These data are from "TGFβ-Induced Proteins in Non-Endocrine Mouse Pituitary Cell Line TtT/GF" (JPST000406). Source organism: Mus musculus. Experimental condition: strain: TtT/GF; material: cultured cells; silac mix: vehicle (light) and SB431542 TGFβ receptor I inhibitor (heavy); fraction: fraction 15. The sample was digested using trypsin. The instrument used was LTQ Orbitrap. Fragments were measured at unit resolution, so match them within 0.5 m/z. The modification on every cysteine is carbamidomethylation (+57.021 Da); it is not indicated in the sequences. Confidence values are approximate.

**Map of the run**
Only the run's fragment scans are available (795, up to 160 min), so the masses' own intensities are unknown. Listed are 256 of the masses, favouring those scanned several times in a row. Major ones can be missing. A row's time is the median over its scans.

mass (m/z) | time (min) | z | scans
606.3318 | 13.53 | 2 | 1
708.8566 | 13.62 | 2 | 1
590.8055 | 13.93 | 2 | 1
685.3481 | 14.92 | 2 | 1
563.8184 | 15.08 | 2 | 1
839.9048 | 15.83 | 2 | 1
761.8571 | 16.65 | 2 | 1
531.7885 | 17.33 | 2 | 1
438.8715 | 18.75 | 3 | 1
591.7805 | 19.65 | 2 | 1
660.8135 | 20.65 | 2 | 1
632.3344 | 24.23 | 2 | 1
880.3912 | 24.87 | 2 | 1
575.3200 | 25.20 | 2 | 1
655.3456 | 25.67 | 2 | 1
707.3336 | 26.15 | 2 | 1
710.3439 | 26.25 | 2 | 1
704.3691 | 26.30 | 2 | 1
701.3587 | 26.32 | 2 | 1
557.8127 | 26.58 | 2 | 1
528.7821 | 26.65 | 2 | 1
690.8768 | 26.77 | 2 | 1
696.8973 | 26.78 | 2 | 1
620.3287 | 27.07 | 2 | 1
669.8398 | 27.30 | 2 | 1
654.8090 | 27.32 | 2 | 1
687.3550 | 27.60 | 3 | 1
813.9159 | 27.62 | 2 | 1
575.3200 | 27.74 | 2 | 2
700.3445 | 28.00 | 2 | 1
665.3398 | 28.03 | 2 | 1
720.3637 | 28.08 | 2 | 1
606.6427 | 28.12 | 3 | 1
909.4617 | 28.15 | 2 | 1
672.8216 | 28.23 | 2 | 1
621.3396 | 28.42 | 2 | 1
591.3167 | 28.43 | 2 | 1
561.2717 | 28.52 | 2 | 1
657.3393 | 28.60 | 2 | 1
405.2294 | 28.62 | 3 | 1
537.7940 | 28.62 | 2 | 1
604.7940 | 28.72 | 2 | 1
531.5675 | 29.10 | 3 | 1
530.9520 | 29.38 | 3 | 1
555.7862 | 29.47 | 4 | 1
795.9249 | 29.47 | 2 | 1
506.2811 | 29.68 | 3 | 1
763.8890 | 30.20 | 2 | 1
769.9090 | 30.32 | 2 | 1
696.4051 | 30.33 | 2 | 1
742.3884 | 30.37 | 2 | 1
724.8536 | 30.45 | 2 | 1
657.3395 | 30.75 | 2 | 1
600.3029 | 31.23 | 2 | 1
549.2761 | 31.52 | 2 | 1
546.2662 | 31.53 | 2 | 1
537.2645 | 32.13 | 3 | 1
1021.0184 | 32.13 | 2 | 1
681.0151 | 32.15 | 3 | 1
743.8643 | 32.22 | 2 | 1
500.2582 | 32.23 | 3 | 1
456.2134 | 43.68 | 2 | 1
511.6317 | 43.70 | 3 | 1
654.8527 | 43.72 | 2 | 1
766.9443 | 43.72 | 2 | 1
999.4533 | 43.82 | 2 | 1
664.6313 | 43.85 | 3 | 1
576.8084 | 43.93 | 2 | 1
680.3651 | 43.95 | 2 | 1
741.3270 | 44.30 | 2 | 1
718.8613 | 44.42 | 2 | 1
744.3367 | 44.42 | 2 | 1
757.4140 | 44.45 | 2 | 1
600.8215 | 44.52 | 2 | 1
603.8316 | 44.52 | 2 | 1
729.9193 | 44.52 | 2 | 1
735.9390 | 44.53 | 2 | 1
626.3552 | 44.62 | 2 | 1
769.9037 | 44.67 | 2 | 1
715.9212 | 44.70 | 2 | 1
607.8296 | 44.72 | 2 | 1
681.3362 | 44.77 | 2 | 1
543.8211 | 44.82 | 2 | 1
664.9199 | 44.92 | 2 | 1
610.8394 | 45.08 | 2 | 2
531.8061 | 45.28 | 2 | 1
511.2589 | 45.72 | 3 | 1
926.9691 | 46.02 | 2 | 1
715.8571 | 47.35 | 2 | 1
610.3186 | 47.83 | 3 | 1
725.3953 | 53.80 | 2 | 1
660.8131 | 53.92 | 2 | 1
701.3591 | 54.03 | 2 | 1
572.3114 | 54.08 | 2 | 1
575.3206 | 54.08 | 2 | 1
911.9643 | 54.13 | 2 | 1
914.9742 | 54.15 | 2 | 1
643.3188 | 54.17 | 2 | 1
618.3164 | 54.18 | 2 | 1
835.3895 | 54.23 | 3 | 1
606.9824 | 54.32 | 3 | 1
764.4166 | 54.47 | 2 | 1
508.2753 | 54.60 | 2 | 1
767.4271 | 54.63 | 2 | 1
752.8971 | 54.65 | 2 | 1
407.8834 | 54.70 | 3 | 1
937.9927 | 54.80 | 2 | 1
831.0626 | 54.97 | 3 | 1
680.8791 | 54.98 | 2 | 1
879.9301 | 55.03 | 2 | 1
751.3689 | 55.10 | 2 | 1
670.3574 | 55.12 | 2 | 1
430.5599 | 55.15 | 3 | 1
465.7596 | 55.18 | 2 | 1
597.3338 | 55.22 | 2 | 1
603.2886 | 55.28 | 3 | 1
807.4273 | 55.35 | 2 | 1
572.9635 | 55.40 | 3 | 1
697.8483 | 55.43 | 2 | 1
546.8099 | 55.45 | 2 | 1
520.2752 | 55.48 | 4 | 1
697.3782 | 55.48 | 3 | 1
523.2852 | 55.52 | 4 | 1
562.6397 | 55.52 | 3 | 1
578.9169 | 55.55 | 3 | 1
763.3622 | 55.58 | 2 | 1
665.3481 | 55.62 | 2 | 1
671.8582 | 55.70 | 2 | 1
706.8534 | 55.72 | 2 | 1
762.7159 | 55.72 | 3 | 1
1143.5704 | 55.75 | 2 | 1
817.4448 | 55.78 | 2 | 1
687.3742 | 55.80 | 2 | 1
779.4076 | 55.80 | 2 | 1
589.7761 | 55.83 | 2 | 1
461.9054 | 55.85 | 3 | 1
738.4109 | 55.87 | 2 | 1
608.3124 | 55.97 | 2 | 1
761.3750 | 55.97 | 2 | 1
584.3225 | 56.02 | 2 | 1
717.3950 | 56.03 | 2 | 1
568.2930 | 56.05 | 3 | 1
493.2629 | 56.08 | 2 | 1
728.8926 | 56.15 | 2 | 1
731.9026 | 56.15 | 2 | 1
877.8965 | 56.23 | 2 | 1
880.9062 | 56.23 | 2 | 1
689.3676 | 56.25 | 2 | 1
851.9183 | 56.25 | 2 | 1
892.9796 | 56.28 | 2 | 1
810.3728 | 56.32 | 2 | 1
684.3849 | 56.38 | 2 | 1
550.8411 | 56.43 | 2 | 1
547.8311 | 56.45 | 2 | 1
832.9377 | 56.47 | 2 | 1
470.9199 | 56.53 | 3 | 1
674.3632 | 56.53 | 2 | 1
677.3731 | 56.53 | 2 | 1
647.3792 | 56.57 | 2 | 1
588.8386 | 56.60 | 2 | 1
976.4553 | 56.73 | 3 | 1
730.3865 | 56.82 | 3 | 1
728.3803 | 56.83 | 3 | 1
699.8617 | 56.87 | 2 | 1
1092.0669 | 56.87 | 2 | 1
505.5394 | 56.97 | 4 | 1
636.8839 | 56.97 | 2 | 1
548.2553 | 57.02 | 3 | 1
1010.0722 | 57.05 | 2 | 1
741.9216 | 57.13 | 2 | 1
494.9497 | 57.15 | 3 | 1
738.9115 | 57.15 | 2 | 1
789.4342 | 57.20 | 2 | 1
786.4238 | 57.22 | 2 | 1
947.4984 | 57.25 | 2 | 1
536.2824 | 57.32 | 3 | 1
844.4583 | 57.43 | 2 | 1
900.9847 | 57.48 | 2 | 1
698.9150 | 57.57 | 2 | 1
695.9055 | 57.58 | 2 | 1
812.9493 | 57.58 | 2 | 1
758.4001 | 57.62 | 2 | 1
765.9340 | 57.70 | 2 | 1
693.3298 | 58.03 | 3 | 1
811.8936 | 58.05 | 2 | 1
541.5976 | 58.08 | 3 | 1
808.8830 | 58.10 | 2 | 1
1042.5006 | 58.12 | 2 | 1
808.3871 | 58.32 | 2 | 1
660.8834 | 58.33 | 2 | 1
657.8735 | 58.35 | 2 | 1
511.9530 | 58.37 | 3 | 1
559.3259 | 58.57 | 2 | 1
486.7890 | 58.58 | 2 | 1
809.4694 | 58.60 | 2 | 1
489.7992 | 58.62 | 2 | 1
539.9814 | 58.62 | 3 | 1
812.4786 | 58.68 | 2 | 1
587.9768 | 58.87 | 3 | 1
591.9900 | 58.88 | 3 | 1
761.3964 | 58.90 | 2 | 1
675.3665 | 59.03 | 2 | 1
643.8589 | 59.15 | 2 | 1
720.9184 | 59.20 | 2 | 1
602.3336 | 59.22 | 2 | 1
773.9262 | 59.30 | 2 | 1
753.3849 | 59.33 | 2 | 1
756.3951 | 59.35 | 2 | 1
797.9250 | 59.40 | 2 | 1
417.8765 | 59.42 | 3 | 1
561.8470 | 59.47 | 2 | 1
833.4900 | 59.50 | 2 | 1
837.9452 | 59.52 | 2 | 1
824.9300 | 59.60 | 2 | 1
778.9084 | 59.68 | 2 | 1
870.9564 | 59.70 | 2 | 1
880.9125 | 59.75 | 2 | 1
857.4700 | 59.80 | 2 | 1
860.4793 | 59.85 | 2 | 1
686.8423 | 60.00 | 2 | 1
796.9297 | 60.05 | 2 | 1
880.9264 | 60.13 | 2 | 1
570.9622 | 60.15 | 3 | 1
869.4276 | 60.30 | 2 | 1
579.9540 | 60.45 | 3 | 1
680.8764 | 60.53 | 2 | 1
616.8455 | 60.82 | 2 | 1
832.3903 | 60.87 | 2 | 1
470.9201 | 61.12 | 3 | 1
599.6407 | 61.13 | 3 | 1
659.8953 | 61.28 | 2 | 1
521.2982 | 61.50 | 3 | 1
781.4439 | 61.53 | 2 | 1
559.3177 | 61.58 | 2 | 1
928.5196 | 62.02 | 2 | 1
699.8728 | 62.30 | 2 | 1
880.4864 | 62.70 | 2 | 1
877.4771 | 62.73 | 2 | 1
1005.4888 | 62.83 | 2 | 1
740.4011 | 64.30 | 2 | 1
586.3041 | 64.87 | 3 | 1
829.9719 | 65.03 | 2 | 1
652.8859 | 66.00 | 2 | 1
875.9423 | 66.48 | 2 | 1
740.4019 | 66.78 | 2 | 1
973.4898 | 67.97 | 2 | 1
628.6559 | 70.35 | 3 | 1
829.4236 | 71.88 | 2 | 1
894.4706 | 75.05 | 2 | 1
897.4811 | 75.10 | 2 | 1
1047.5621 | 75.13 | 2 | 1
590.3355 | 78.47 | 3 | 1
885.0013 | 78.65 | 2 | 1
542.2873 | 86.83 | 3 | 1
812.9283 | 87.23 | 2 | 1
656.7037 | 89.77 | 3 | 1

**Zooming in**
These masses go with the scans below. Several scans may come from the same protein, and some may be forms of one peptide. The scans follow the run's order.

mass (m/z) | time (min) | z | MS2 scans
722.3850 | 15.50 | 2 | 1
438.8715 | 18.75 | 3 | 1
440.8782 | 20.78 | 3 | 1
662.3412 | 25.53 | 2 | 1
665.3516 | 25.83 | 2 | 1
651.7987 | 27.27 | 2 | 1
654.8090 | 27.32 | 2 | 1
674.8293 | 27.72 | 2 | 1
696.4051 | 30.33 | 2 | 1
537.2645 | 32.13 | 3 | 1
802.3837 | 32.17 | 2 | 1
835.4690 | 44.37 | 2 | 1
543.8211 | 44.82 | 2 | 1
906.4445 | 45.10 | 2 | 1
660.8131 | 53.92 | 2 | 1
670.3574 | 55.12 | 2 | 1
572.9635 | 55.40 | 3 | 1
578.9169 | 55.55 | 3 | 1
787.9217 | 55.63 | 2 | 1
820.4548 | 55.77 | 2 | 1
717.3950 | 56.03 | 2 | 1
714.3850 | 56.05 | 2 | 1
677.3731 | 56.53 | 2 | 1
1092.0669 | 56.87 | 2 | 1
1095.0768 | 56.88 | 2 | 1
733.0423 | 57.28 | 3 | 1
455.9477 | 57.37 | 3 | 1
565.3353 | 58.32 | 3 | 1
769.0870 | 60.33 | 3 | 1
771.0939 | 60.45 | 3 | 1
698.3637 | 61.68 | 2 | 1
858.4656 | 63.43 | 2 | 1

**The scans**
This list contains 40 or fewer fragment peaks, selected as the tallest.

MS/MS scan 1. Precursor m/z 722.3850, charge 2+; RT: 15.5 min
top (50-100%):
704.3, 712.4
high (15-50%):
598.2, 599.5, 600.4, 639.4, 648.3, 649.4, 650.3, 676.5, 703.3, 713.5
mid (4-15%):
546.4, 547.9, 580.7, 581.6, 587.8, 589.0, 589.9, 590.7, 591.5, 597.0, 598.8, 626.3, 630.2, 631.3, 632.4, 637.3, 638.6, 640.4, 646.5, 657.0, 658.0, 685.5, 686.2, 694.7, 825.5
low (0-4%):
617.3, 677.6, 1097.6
Match: K[Label:13C(6)]DLIYTCR[Label:13C(6)]DNK[Label:13C(6)], weak
Protein: Retinoic acid receptor RXR-gamma (Rxrg, P28705), if the peptide is right
Identified fragments: 704.3 [y5], 639.4 [b5]

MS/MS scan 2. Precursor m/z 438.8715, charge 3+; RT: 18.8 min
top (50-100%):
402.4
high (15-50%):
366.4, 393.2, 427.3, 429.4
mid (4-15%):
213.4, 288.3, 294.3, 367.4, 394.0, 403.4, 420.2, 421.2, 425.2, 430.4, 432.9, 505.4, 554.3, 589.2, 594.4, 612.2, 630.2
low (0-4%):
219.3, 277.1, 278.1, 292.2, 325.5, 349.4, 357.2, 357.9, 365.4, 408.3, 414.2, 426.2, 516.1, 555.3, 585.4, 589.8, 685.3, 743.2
Match: HTNYNMEHIR, very strong
Protein: Alpha-actinin-1 (Actn1, Q7TPR4)
Identified fragments: 288.3 [y2], 425.2 [y3], 554.3 [y4], 685.3 [y5], 393.2 [y9+++], 516.1 [b4], 630.2 [b5], 426.2 [y3 iso1], 555.3 [y4 iso1]

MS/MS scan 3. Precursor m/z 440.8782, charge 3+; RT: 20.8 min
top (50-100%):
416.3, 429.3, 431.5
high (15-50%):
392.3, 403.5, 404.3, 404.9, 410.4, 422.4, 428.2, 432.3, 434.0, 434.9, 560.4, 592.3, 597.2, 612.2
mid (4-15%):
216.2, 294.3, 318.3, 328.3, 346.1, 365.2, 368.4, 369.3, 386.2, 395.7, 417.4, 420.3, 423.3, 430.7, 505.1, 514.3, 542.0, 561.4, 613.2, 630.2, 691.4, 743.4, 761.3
Relative to scan 2, the neutral mass is about 6.02 Da heavier. Shared peaks include that scan's b5. Shifted by that mass: that scan's y2 to 294.3, y3 to 431.5, y4 to 560.4, y5 to 691.4.
Match: HTNYNMEHIR[Label:13C(6)], very strong
Protein: Alpha-actinin-1 (Actn1, Q7TPR4)
Identified fragments: 294.3 [y2], 431.5 [y3], 216.2 [y3++], 560.4 [y4], 691.4 [y5], 346.1 [y5++], 403.5 [y6++], 542.0 [y8++], 592.3 [y9++], 630.2 [b5], 761.3 [b6], 514.3 [b8++], 743.4 [b6-H2O], 432.3 [y3 iso1], 561.4 [y4 iso1]

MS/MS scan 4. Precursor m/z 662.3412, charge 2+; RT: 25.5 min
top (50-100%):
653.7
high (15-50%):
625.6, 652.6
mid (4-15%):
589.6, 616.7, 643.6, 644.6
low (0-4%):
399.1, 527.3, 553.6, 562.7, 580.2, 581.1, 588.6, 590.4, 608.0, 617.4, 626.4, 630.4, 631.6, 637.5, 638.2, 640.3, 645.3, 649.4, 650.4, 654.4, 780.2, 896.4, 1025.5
Match: QAVEQQIQSHR, very strong
Protein: Kinesin-1 heavy chain (Kif5b, Q61768)
Identified fragments: 399.1 [y3], 527.3 [y4], 640.3 [y5], 653.7 [parent-H2O++]

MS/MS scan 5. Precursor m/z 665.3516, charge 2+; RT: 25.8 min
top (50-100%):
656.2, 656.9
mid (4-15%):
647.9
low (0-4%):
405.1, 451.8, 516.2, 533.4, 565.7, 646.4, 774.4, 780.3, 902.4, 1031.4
Against scan 4, the neutral mass is about 6.02 Da heavier. Moved by the same mass: that scan's y3 to 405.1, y4 to 533.4, y5 to 646.4.
Match: QAVEQQIQSHR[Label:13C(6)], very strong
Protein: Kinesin-1 heavy chain (Kif5b, Q61768)
Identified fragments: 405.1 [y3], 533.4 [y4], 646.4 [y5], 774.4 [y6], 902.4 [y7], 1031.4 [y8], 565.7 [y9++], 516.2 [y4-NH3], 780.3 [b7-NH3], 656.2 [parent-H2O++]

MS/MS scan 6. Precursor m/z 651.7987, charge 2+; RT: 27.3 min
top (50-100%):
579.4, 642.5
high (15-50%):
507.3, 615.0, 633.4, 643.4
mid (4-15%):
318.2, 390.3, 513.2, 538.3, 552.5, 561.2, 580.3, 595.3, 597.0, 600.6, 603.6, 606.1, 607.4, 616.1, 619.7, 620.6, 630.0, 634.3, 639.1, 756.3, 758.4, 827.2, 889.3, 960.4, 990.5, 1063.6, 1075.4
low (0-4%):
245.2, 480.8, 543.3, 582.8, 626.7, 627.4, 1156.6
Match: INDAMNMGHTAK, very strong
Protein: Ubiquinone biosynthesis protein COQ9, mitochondrial (Coq9, Q8K1Z0)
Identified fragments: 513.2 [y5], 758.4 [y7], 889.3 [y8], 960.4 [y9], 480.8 [y9++], 1075.4 [y10], 538.3 [y10++], 595.3 [y11++], 1156.6 [b11], 627.4 [y6-NH3], 642.5 [parent-H2O++]

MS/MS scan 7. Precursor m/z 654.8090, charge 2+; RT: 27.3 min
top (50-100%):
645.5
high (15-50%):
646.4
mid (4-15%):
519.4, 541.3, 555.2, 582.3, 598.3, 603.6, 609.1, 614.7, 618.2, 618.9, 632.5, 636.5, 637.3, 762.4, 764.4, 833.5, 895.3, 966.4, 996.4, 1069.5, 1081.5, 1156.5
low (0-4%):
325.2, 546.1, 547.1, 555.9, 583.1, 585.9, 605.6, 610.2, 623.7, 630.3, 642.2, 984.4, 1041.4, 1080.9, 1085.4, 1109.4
Compared with scan 6, this peptide measures about 6.02 Da heavier. Shared peaks include scan 6's b11. Shifted by that mass, divided by the ion's charge: that scan's y5 to 519.4, y7 to 764.4, y8 to 895.3, y10 to 1081.5, y10++ to 541.3.
Match: INDAMNMGHTAK[Label:13C(6)], very strong
Protein: Ubiquinone biosynthesis protein COQ9, mitochondrial (Coq9, Q8K1Z0)
Identified fragments: 519.4 [y5], 764.4 [y7], 895.3 [y8], 1081.5 [y10], 541.3 [y10++], 598.3 [y11++], 984.4 [b9], 1085.4 [b10], 1156.5 [b11], 642.2 [b6-NH3], 762.4 [a7], 645.5 [parent-H2O++]

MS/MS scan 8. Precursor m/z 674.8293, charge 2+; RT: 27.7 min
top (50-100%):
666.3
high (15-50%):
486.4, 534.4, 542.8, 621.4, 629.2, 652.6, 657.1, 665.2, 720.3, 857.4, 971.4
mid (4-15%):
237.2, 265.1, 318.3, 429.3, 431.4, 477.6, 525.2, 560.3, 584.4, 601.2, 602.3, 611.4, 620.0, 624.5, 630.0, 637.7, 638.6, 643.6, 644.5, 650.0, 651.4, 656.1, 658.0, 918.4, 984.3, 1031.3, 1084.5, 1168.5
Match: TYLNHCELHR[Label:13C(6)], very strong
Protein: Follistatin-related protein 1 (Fstl1, Q62356)
Identified fragments: 318.3 [y2], 431.4 [y3], 560.3 [y4], 720.3 [y5], 857.4 [y6], 429.3 [y6++], 971.4 [y7], 486.4 [y7++], 1084.5 [y8], 542.8 [y8++], 624.5 [y9++], 265.1 [b2], 629.2 [b5], 918.4 [b7], 1031.3 [b8], 1168.5 [b9], 611.4 [b5-H2O], 237.2 [a2], 601.2 [a5], 666.3 [parent-H2O++]

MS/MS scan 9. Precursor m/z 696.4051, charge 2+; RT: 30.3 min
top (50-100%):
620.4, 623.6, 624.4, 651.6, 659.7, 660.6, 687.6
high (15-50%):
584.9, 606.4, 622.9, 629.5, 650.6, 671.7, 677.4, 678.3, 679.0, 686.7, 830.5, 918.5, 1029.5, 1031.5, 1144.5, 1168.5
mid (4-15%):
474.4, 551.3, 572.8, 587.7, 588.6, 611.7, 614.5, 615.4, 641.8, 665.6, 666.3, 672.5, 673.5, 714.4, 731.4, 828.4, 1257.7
Match: K[Label:13C(6)]LDAQVQELHAK[Label:13C(6)], very strong
Protein: Myosin-10 (Myh10, Q61879)
Identified fragments: 731.4 [y6], 830.5 [y7], 1029.5 [y9], 1144.5 [y10], 572.8 [y10++], 1257.7 [y11], 629.5 [y11++], 918.5 [b8], 1031.5 [b9], 1168.5 [b10], 584.9 [b10++], 620.4 [b11++ or y11-H2O++], 687.6 [parent-H2O++]

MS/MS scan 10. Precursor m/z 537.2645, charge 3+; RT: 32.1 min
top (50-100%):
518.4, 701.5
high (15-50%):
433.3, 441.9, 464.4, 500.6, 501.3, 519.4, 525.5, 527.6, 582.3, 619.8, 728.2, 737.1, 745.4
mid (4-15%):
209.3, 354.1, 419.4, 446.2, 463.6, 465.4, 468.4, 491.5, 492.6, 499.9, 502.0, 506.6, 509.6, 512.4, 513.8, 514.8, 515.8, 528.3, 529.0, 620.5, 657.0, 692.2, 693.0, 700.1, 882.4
Match: HAYGLGEHYNSVTR[Label:13C(6)], very strong
Protein: Deubiquitinase OTUD6B (Otud6b, Q8K2H2)
Identified fragments: 468.4 [y4], 582.3 [y5], 745.4 [y6], 882.4 [y7], 441.9 [y7++], 619.8 [y11++], 701.5 [y12++], 737.1 [y13++], 209.3 [b2], 728.2 [b7], 433.3 [b8++], 354.1 [b3-H2O]

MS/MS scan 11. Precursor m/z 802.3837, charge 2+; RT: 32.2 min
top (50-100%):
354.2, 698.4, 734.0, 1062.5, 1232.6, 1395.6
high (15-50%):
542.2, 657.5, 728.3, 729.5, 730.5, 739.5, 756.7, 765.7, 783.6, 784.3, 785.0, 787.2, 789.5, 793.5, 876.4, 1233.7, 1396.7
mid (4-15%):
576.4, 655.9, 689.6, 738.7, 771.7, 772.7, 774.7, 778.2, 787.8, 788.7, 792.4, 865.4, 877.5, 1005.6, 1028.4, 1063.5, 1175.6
Compared with scan 10, the neutral mass is about 6.02 Da lighter. The peaks in common include scan 10's b7. Moved by the same mass, divided by the ion's charge: that scan's y5 to 576.4, y6 to 739.5, y7 to 876.4, y12++ to 698.4, y13++ to 734.0.
Match: HAYGLGEHYNSVTR, very strong
Protein: Deubiquitinase OTUD6B (Otud6b, Q8K2H2)
Identified fragments: 576.4 [y5], 739.5 [y6], 876.4 [y7], 1005.6 [y8], 1062.5 [y9], 1175.6 [y10], 1232.6 [y11], 1395.6 [y12], 698.4 [y12++], 734.0 [y13++], 542.2 [b5], 728.3 [b7], 865.4 [b8], 1028.4 [b9], 354.2 [b3-H2O], 793.5 [parent-H2O++], 877.5 [y7 iso1], 1063.5 [y9 iso1], 1233.7 [y11 iso1], 1396.7 [y12 iso1]

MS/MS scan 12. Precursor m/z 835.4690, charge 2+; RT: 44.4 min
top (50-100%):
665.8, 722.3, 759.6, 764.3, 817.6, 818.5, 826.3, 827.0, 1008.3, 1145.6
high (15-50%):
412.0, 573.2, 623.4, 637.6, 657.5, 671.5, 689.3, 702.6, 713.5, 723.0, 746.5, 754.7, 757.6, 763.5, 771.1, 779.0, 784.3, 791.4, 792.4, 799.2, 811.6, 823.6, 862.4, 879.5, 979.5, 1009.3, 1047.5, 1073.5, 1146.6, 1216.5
Match: LLINAHEQQTQQLK[Label:13C(6)], very strong
Protein: 1-phosphatidylinositol 4,5-bisphosphate phosphodiesterase (Plcb4, Q91UZ1)
Identified fragments: 623.4 [y5], 879.5 [y7], 1008.3 [y8], 1145.6 [y9], 573.2 [y9++], 1216.5 [y10], 665.8 [y11++], 722.3 [y12++], 779.0 [y13++], 791.4 [b7], 1047.5 [b9], 759.6 [b13++], 862.4 [y7-NH3], 713.5 [y12-H2O++], 763.5 [a7], 826.3 [parent-H2O++], 1009.3 [y8 iso1], 1146.6 [y9 iso1]

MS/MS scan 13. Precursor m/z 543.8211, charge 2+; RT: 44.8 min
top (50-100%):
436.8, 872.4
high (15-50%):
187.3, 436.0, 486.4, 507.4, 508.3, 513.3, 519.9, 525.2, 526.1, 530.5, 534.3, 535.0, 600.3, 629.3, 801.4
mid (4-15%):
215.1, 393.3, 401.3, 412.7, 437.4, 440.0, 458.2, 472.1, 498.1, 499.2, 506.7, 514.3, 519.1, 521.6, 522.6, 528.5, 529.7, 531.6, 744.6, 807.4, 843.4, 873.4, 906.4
Match: TLAGDVHIVR[Label:13C(6)], very strong
Protein: Vacuolar protein sorting-associated protein 29 (Vps29, Q9QZ88)
Identified fragments: 393.3 [y3], 530.5 [y4], 629.3 [y5], 744.6 [y6], 801.4 [y7], 401.3 [y7++], 872.4 [y8], 436.8 [y8++], 215.1 [b2], 458.2 [b5], 807.4 [b8], 906.4 [b9], 513.3 [y4-NH3], 440.0 [b5-H2O], 535.0 [parent-H2O++], 514.3 [y4-NH3 iso1], 873.4 [y8 iso1]

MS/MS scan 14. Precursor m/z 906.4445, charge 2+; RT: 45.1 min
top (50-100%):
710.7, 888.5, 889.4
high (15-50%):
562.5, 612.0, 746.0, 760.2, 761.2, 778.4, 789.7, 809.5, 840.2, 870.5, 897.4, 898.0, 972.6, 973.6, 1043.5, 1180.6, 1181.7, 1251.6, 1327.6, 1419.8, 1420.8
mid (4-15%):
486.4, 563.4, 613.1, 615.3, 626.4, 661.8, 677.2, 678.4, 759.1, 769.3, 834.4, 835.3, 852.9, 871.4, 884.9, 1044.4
Match: SFSAPAAHAYGHETPLR, very strong
Protein: Tensin-1 (Tns1, E9Q0S6)
Identified fragments: 486.4 [y4], 615.3 [y5], 809.5 [y7], 972.6 [y8], 1043.5 [y9], 1180.6 [y10], 1251.6 [y11], 626.4 [y11++], 1419.8 [y13], 710.7 [y13++], 746.0 [y14++], 789.7 [y15++], 769.3 [b8], 897.4 [parent-H2O++], 973.6 [y8 iso1], 1044.4 [y9 iso1], 1181.7 [y10 iso1], 1420.8 [y13 iso1]

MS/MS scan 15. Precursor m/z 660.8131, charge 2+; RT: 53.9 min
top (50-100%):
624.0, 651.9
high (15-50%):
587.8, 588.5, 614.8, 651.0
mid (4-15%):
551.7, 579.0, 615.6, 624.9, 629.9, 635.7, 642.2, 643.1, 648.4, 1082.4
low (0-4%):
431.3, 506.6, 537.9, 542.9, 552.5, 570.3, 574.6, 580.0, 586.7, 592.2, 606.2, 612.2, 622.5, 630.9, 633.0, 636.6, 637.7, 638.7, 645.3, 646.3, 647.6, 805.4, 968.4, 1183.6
Match: HTNYNMEHIR[Label:13C(6)], strong
Protein: Alpha-actinin-1 (Actn1, Q7TPR4)
Identified fragments: 431.3 [y3], 1082.4 [y8], 592.2 [y9++], 612.2 [b5-H2O], 651.9 [parent-H2O++]

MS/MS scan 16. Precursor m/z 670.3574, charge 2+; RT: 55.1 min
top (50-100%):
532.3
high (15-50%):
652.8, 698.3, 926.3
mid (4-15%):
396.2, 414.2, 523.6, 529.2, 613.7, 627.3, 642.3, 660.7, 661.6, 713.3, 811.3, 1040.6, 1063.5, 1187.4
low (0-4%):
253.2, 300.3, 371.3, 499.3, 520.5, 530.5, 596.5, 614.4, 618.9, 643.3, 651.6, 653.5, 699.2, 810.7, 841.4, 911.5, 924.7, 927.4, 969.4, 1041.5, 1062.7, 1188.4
Match: LYHDIAQQAFK[Label:13C(6)], very strong
Protein: Eukaryotic translation initiation factor 3 subunit A (Eif3a, P23116)
Identified fragments: 371.3 [y3], 499.3 [y4], 627.3 [y5], 698.3 [y6], 811.3 [y7], 926.3 [y8], 1063.5 [y9], 532.3 [y9++], 613.7 [y10++], 414.2 [b3], 529.2 [b4], 642.3 [b5], 713.3 [b6], 841.4 [b7], 969.4 [b8], 1040.6 [b9], 1187.4 [b10], 396.2 [b3-H2O], 661.6 [parent-H2O++], 643.3 [b5 iso1], 699.2 [y6 iso1], 927.4 [y8 iso1], 1041.5 [b9 iso1], 1188.4 [b10 iso1]

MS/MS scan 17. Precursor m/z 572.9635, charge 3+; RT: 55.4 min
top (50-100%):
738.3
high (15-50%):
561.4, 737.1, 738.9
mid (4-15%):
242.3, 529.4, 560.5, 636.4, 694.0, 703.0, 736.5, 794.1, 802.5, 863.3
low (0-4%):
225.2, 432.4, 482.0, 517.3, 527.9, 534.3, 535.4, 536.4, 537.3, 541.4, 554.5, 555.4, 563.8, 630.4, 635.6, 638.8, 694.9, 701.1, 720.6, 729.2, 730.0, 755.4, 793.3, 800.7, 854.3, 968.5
Match: LQAQQDAVNIVCHSK[Label:13C(6)], very strong
Protein: 26S proteasome non-ATPase regulatory subunit 4 (Psmd4, O35226)
Identified fragments: 537.3 [y4], 636.4 [y5], 638.8 [y11++], 703.0 [y12++], 738.3 [y13++], 802.5 [y14++], 535.4 [y14+++], 242.3 [b2], 755.4 [b7], 694.0 [y12-H2O++], 225.2 [b2-NH3]

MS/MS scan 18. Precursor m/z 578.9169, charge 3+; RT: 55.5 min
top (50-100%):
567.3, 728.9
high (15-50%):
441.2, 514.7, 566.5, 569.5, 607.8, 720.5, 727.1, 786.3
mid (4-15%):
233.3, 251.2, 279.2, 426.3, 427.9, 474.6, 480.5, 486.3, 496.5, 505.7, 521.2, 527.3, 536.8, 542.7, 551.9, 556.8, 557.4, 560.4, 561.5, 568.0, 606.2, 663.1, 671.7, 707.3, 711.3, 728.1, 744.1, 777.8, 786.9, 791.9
Match: YDNQWFHGCTSTGR[Label:13C(6)], very strong
Protein: C-type mannose receptor 2 (Mrc2, Q64449)
Identified fragments: 426.3 [y4], 527.3 [y5], 441.2 [y8++], 514.7 [y9++], 607.8 [y10++], 671.7 [y11++], 728.9 [y12++], 786.3 [y13++], 279.2 [b2], 521.2 [b4], 707.3 [b5], 427.9 [b6++], 496.5 [b7++], 251.2 [a2]

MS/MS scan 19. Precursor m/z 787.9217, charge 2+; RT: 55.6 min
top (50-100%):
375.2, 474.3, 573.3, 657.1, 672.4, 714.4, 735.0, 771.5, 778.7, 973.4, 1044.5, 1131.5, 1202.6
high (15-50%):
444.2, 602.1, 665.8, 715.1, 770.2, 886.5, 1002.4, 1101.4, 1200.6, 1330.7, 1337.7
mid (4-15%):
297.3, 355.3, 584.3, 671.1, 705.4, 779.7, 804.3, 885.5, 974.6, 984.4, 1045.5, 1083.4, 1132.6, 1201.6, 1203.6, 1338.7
Match: M[Oxidation]VQVGVPVM[Oxidation]AIRDK, strong
Protein: WASH complex subunit 3 (Washc3, Q9CR27)
Identified fragments: 1044.5 [y9], 1101.4 [y10], 1200.6 [y11], 714.4 [y13++], 375.2 [b3], 474.3 [b4], 973.4 [b9], 584.3 [y5-H2O], 1083.4 [y10-H2O], 705.4 [y13-H2O++], 602.1 [y5 or a6], 778.7 [parent-H2O++], 974.6 [b9 iso1], 1045.5 [y9 iso1], 1201.6 [y11 iso1]

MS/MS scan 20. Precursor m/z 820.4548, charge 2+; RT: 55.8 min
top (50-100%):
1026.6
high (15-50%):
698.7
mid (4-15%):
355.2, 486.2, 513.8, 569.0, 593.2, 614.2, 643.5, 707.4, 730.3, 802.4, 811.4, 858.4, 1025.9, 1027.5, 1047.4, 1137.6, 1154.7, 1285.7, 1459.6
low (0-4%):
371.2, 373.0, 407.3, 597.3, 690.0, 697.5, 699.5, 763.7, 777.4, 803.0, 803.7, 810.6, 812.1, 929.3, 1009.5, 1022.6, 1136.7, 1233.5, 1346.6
Match: LLQMQPAQHGEIIR[Label:13C(6)], very strong
Protein: AP-3 complex subunit beta-1 (Ap3b1, Q9Z1T1)
Identified fragments: 407.3 [y3], 593.2 [y5], 730.3 [y6], 858.4 [y7], 929.3 [y8], 1026.6 [y9], 513.8 [y9++], 1154.7 [y10], 1285.7 [y11], 643.5 [y11++], 707.4 [y12++], 355.2 [b3], 486.2 [b4], 614.2 [b5], 1047.4 [b9], 1233.5 [b11], 1346.6 [b12], 1459.6 [b13], 1009.5 [y9-NH3], 1136.7 [y10-H2O], 1137.6 [y10-NH3], 569.0 [y10-H2O++], 597.3 [b5-NH3], 698.7 [y12-H2O++ or y12-NH3++], 811.4 [parent-H2O++], 1027.5 [y9 iso1]

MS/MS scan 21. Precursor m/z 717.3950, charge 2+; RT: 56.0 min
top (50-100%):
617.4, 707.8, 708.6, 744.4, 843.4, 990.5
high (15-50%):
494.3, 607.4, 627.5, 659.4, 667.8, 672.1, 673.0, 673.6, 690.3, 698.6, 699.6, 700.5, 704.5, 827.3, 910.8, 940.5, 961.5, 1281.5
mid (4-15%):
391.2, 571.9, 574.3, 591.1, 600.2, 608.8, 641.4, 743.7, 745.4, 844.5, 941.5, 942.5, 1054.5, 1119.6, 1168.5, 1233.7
Match: VTNEFVHINNLK[Label:13C(6)], very strong
Protein: Serine/threonine-protein phosphatase 6 catalytic subunit (Ppp6c, Q9CQR6)
Identified fragments: 494.3 [y4], 607.4 [y5], 744.4 [y6], 843.4 [y7], 990.5 [y8], 1119.6 [y9], 1233.7 [y10], 617.4 [y10++], 667.8 [y11++], 690.3 [b6], 827.3 [b7], 940.5 [b8], 1054.5 [b9], 1168.5 [b10], 1281.5 [b11], 641.4 [b11++], 574.3 [b5-NH3], 708.6 [parent-H2O++], 745.4 [y6 iso1], 844.5 [y7 iso1], 941.5 [b8 iso1]

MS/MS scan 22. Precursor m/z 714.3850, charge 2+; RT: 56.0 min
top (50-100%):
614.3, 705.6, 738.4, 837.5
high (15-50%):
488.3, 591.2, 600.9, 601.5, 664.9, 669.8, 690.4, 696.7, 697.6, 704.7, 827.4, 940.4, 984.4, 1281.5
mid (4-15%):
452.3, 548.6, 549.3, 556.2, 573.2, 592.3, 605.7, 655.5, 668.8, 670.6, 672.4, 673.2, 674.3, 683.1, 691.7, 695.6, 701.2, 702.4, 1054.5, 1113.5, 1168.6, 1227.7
Relative to scan 21, this peptide measures about 6.02 Da lighter. The peaks in common include scan 21's b6, b7, b8, b9, b10 and b11. Shifted by that mass: scan 21's y4 to 488.3, y5 to 601.5, y6 to 738.4, y7 to 837.5, y8 to 984.4.
Match: VTNEFVHINNLK, very strong
Protein: Serine/threonine-protein phosphatase 6 catalytic subunit (Ppp6c, Q9CQR6)
Identified fragments: 488.3 [y4], 601.5 [y5], 738.4 [y6], 837.5 [y7], 984.4 [y8], 1113.5 [y9], 1227.7 [y10], 614.3 [y10++], 664.9 [y11++], 591.2 [b5], 690.4 [b6], 827.4 [b7], 940.4 [b8], 1054.5 [b9], 1168.6 [b10], 1281.5 [b11], 573.2 [b5-H2O], 672.4 [b6-H2O], 705.6 [parent-H2O++]

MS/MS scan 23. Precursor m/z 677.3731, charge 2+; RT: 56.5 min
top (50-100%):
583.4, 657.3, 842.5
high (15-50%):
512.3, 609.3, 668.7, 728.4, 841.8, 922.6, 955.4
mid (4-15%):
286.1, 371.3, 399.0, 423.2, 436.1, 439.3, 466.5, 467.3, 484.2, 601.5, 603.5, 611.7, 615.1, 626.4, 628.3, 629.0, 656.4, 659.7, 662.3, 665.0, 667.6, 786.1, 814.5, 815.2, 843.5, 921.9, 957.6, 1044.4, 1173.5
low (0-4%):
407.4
Match: MGPLINAPHLER[Label:13C(6)], very strong
Protein: 4-trimethylaminobutyraldehyde dehydrogenase (Aldh9a1, Q9JLJ2)
Identified fragments: 423.2 [y3], 657.3 [y5], 728.4 [y6], 842.5 [y7], 955.4 [y8], 583.4 [y10++], 611.7 [y11++], 286.1 [b3], 399.0 [b4], 512.3 [b5], 626.4 [b6], 1044.4 [b10], 1173.5 [b11], 609.3 [b6-NH3], 371.3 [a4], 484.2 [a5], 668.7 [parent-H2O++], 843.5 [y7 iso1]

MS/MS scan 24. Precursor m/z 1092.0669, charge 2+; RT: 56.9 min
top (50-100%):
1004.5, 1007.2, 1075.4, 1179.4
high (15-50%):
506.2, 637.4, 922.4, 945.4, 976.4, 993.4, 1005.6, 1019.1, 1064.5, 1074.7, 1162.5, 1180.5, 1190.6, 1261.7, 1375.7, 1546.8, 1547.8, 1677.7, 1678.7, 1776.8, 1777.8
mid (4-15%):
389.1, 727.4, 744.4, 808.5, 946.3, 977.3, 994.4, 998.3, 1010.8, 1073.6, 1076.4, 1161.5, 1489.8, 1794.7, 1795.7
Match: LGHVVMGNNAVSPYQQVIEK, very strong
Protein: Eukaryotic translation initiation factor 3 subunit E (Eif3e, P60229)
Identified fragments: 744.4 [y6], 1004.5 [y8], 1190.6 [y10], 1261.7 [y11], 1375.7 [y12], 1489.8 [y13], 1546.8 [y14], 1677.7 [y15], 1776.8 [y16], 1007.2 [y18++], 506.2 [b5], 637.4 [b6], 808.5 [b8], 922.4 [b9], 993.4 [b10], 1179.4 [b12], 1794.7 [b17], 1019.1 [b19++], 727.4 [y6-NH3], 976.4 [b10-NH3], 1075.4 [b11-NH3], 1161.5 [b12-H2O], 1162.5 [b12-NH3], 1064.5 [a11], 389.1 [y3 or b4-H2O], 977.3 [b10-NH3 iso1], 994.4 [b10 iso1], 1005.6 [y8 iso1], 1076.4 [b11-NH3 iso1], 1180.5 [b12 iso1], 1547.8 [y14 iso1], 1678.7 [y15 iso1], 1795.7 [b17 iso1]

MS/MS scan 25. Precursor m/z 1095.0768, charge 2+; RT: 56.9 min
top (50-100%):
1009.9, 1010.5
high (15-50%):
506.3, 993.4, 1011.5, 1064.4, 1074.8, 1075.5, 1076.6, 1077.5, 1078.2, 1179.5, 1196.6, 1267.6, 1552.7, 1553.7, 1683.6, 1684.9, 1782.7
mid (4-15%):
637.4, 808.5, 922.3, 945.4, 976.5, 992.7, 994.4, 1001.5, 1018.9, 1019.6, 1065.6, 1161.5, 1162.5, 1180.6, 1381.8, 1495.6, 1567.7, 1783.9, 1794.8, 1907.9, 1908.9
Compared with scan 24, the neutral mass is about 6.02 Da heavier. Recurring here: scan 24's b5, b6, b8, b9, b10, b12, b17 and b19++. Moved by the same mass: scan 24's y8 to 1010.5, y10 to 1196.6, y11 to 1267.6, y12 to 1381.8, y13 to 1495.6.
Match: LGHVVMGNNAVSPYQQVIEK[Label:13C(6)], very strong
Protein: Eukaryotic translation initiation factor 3 subunit E (Eif3e, P60229)
Identified fragments: 1010.5 [y8], 1196.6 [y10], 1267.6 [y11], 1381.8 [y12], 1495.6 [y13], 1552.7 [y14], 1683.6 [y15], 1009.9 [y18++], 506.3 [b5], 637.4 [b6], 808.5 [b8], 922.3 [b9], 993.4 [b10], 1179.5 [b12], 1567.7 [b15], 1794.8 [b17], 1907.9 [b18], 1018.9 [b19++], 1075.5 [b11-NH3], 1161.5 [b12-H2O], 1162.5 [b12-NH3], 994.4 [b10 iso1], 1011.5 [y8 iso1], 1076.6 [b11-NH3 iso1], 1180.6 [b12 iso1], 1553.7 [y14 iso1], 1908.9 [b18 iso1]

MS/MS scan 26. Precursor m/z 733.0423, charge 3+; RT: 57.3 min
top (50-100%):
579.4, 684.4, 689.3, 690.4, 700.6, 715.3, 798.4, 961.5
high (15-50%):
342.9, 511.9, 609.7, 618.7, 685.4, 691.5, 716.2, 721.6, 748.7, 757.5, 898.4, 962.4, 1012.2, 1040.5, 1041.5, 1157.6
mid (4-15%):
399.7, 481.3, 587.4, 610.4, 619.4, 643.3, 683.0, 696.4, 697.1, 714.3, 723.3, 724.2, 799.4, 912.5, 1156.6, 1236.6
Match: no confident match

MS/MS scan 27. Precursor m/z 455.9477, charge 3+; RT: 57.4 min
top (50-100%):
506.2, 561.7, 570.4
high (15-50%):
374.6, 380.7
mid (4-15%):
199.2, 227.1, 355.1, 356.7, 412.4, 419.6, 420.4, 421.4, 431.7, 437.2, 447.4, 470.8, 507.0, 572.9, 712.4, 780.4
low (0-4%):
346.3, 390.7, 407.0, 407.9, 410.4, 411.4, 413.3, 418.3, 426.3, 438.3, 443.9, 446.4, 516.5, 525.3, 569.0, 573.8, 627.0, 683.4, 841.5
Match: LLQAVEPIHLAR[Label:13C(6)], very strong
Protein: 26S proteasome non-ATPase regulatory subunit 5 (Psmd5, Q8BJY1)
Identified fragments: 712.4 [y6], 356.7 [y6++], 841.5 [y7], 470.8 [y8++], 506.2 [y9++], 570.4 [y10++], 380.7 [y10+++], 627.0 [y11++], 227.1 [b2], 355.1 [b3], 426.3 [b4], 525.3 [b5], 374.6 [y10-H2O+++], 199.2 [a2], 412.4 [y7-H2O++ or y11-H2O+++]

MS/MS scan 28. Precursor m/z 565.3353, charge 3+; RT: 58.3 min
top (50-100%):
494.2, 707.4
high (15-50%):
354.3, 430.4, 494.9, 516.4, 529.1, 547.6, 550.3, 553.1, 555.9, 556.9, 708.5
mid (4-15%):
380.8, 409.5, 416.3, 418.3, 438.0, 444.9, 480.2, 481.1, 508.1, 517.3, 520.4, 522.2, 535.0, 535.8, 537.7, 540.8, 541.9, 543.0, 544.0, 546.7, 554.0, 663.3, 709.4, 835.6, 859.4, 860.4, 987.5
Match: ISHLVLPVQPENTLK[Label:13C(6)], very strong
Protein: Torsin-1A-interacting protein 1 (Tor1aip1, Q921T2)
Identified fragments: 707.4 [y6], 354.3 [y6++], 418.3 [y7++], 516.4 [y9++], 550.3 [b5], 663.3 [b6], 380.8 [b7++], 859.4 [b8], 430.4 [b8++], 987.5 [b9], 494.2 [b9++], 543.0 [b10++], 708.5 [y6 iso1], 860.4 [b8 iso1]

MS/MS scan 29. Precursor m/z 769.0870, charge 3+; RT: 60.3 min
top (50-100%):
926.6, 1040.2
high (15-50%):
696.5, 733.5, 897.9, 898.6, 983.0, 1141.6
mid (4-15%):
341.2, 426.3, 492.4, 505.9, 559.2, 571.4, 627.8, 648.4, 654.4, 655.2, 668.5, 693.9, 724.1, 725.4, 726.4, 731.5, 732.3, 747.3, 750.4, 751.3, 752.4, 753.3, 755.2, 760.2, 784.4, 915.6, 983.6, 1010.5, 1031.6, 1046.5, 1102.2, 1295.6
Match: IINLGPVHPGPLSPEPQPMGVR, strong
Protein: Type 1 phosphatidylinositol 4,5-bisphosphate 4-phosphatase (Pip4p1, Q3TWL2)
Identified fragments: 559.2 [y5], 784.4 [y7], 1010.5 [y9], 505.9 [y9++], 654.4 [y12++], 897.9 [y17++], 926.6 [y18++], 983.0 [y19++], 1040.2 [y20++], 693.9 [y20+++], 341.2 [b3], 1295.6 [b13], 648.4 [b13++], 426.3 [a4], 731.5 [y14++ or y21+++]

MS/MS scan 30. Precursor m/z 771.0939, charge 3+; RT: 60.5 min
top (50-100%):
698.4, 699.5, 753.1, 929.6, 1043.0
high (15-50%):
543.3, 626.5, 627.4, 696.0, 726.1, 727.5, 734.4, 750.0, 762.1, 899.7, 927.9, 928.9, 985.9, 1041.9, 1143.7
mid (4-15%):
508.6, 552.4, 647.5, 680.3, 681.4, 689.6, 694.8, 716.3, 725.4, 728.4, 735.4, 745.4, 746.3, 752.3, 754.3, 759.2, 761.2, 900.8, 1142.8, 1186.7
Compared with scan 29, the neutral mass is about 6.02 Da heavier. Shifted by that mass, divided by the ion's charge: scan 29's y18++ to 929.6, y19++ to 985.9, y20++ to 1043.0, y20+++ to 696.0.
Match: IINLGPVHPGPLSPEPQPMGVR[Label:13C(6)], strong
Protein: Type 1 phosphatidylinositol 4,5-bisphosphate 4-phosphatase (Pip4p1, Q3TWL2)
Identified fragments: 552.4 [y10++], 734.4 [y14++], 929.6 [y18++], 985.9 [y19++], 1043.0 [y20++], 696.0 [y20+++]

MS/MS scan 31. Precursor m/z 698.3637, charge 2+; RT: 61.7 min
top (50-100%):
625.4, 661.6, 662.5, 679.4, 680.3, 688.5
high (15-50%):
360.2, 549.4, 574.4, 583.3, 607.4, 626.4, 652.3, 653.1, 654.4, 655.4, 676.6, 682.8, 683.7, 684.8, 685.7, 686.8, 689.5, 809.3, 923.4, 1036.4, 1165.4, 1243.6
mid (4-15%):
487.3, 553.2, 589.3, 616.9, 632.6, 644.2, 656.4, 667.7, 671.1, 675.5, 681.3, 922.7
Match: MVEINFLCVHK[Label:13C(6)], very strong
Protein: Glycylpeptide N-tetradecanoyltransferase 1 (Nmt1, O70310) (or a close relative)
Identified fragments: 549.4 [y4], 809.3 [y6], 923.4 [y7], 1036.4 [y8], 1165.4 [y9], 583.3 [y9++], 360.2 [b3], 1243.6 [b10], 574.4 [y9-H2O++]

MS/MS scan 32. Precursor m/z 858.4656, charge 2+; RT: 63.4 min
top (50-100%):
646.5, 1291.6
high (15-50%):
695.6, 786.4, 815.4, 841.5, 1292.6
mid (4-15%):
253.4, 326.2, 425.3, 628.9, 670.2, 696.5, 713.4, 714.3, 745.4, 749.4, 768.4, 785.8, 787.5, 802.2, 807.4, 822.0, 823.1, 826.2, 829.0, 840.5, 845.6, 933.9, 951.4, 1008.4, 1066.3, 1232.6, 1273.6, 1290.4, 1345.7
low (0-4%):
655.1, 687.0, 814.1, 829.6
Match: LLVVPQDGSHWLSMK[Label:13C(6)], very strong
Protein: UDP-glucuronosyltransferase 1A6 (Ugt1a6, Q64435)
Identified fragments: 670.2 [y5], 807.4 [y6], 951.4 [y8], 1066.3 [y9], 1291.6 [y11], 646.5 [y11++], 695.6 [y12++], 745.4 [y13++], 802.2 [y14++], 326.2 [b3], 425.3 [b4], 1232.6 [b11], 1345.7 [b12], 1273.6 [y11-H2O], 687.0 [y12-H2O++], 1292.6 [y11 iso1]

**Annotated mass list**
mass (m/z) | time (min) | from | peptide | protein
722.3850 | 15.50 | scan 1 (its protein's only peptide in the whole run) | K[Label:13C(6)]DLIYTCR[Label:13C(6)]DNK[Label:13C(6)] (only a guess) | Rxrg, if the peptide is right (rests on one peptide)
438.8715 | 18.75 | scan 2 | HTNYNMEHIR | Actn1
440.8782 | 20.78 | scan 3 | HTNYNMEHIR[Label:13C(6)] | Actn1
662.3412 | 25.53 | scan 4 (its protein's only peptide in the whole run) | QAVEQQIQSHR | Kif5b (rests on one peptide)
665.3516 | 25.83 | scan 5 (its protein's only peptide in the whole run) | QAVEQQIQSHR[Label:13C(6)] | Kif5b (rests on one peptide)
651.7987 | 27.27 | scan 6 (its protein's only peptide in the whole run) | INDAMNMGHTAK | Coq9 (rests on one peptide)
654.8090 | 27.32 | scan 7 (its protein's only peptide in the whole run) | INDAMNMGHTAK[Label:13C(6)] | Coq9 (rests on one peptide)
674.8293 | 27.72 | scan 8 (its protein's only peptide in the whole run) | TYLNHCELHR[Label:13C(6)] | Fstl1 (rests on one peptide)
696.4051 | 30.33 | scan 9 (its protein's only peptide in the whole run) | K[Label:13C(6)]LDAQVQELHAK[Label:13C(6)] | Myh10 (rests on one peptide)
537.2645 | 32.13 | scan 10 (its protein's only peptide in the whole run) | HAYGLGEHYNSVTR[Label:13C(6)] | Otud6b (rests on one peptide)
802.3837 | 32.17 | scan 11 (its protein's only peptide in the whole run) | HAYGLGEHYNSVTR | Otud6b (rests on one peptide)
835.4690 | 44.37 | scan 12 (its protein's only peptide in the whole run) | LLINAHEQQTQQLK[Label:13C(6)] | Plcb4 (rests on one peptide)
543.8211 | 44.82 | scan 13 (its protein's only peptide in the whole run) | TLAGDVHIVR[Label:13C(6)] | Vps29 (rests on one peptide)
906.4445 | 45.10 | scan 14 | SFSAPAAHAYGHETPLR | Tns1
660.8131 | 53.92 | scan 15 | HTNYNMEHIR[Label:13C(6)] | Actn1
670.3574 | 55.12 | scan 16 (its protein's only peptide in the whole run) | LYHDIAQQAFK[Label:13C(6)] | Eif3a (rests on one peptide)
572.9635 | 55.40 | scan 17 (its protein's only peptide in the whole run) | LQAQQDAVNIVCHSK[Label:13C(6)] | Psmd4 (rests on one peptide)
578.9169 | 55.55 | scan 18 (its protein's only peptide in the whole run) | YDNQWFHGCTSTGR[Label:13C(6)] | Mrc2 (rests on one peptide)
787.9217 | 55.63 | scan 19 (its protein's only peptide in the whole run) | M[Oxidation]VQVGVPVM[Oxidation]AIRDK | Washc3 (rests on one peptide)
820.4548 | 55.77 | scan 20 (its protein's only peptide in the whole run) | LLQMQPAQHGEIIR[Label:13C(6)] | Ap3b1 (rests on one peptide)
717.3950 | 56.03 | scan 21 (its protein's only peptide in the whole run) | VTNEFVHINNLK[Label:13C(6)] | Ppp6c (rests on one peptide)
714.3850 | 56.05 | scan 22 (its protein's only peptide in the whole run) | VTNEFVHINNLK | Ppp6c (rests on one peptide)
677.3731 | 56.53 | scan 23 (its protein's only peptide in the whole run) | MGPLINAPHLER[Label:13C(6)] | Aldh9a1 (rests on one peptide)
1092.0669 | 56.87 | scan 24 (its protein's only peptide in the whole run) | LGHVVMGNNAVSPYQQVIEK | Eif3e (rests on one peptide)
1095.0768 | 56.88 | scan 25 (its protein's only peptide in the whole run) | LGHVVMGNNAVSPYQQVIEK[Label:13C(6)] | Eif3e (rests on one peptide)
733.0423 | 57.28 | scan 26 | unlabelled | -
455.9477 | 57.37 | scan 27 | LLQAVEPIHLAR[Label:13C(6)] | Psmd5
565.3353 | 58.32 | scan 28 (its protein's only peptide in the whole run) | ISHLVLPVQPENTLK[Label:13C(6)] | Tor1aip1 (rests on one peptide)
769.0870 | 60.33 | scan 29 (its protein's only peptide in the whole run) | IINLGPVHPGPLSPEPQPMGVR | Pip4p1 (rests on one peptide)
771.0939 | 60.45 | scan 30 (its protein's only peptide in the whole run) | IINLGPVHPGPLSPEPQPMGVR[Label:13C(6)] | Pip4p1 (rests on one peptide)
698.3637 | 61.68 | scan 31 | MVEINFLCVHK[Label:13C(6)] | Nmt1 (or a close relative)
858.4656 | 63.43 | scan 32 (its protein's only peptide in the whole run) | LLVVPQDGSHWLSMK[Label:13C(6)] | Ugt1a6 (rests on one peptide)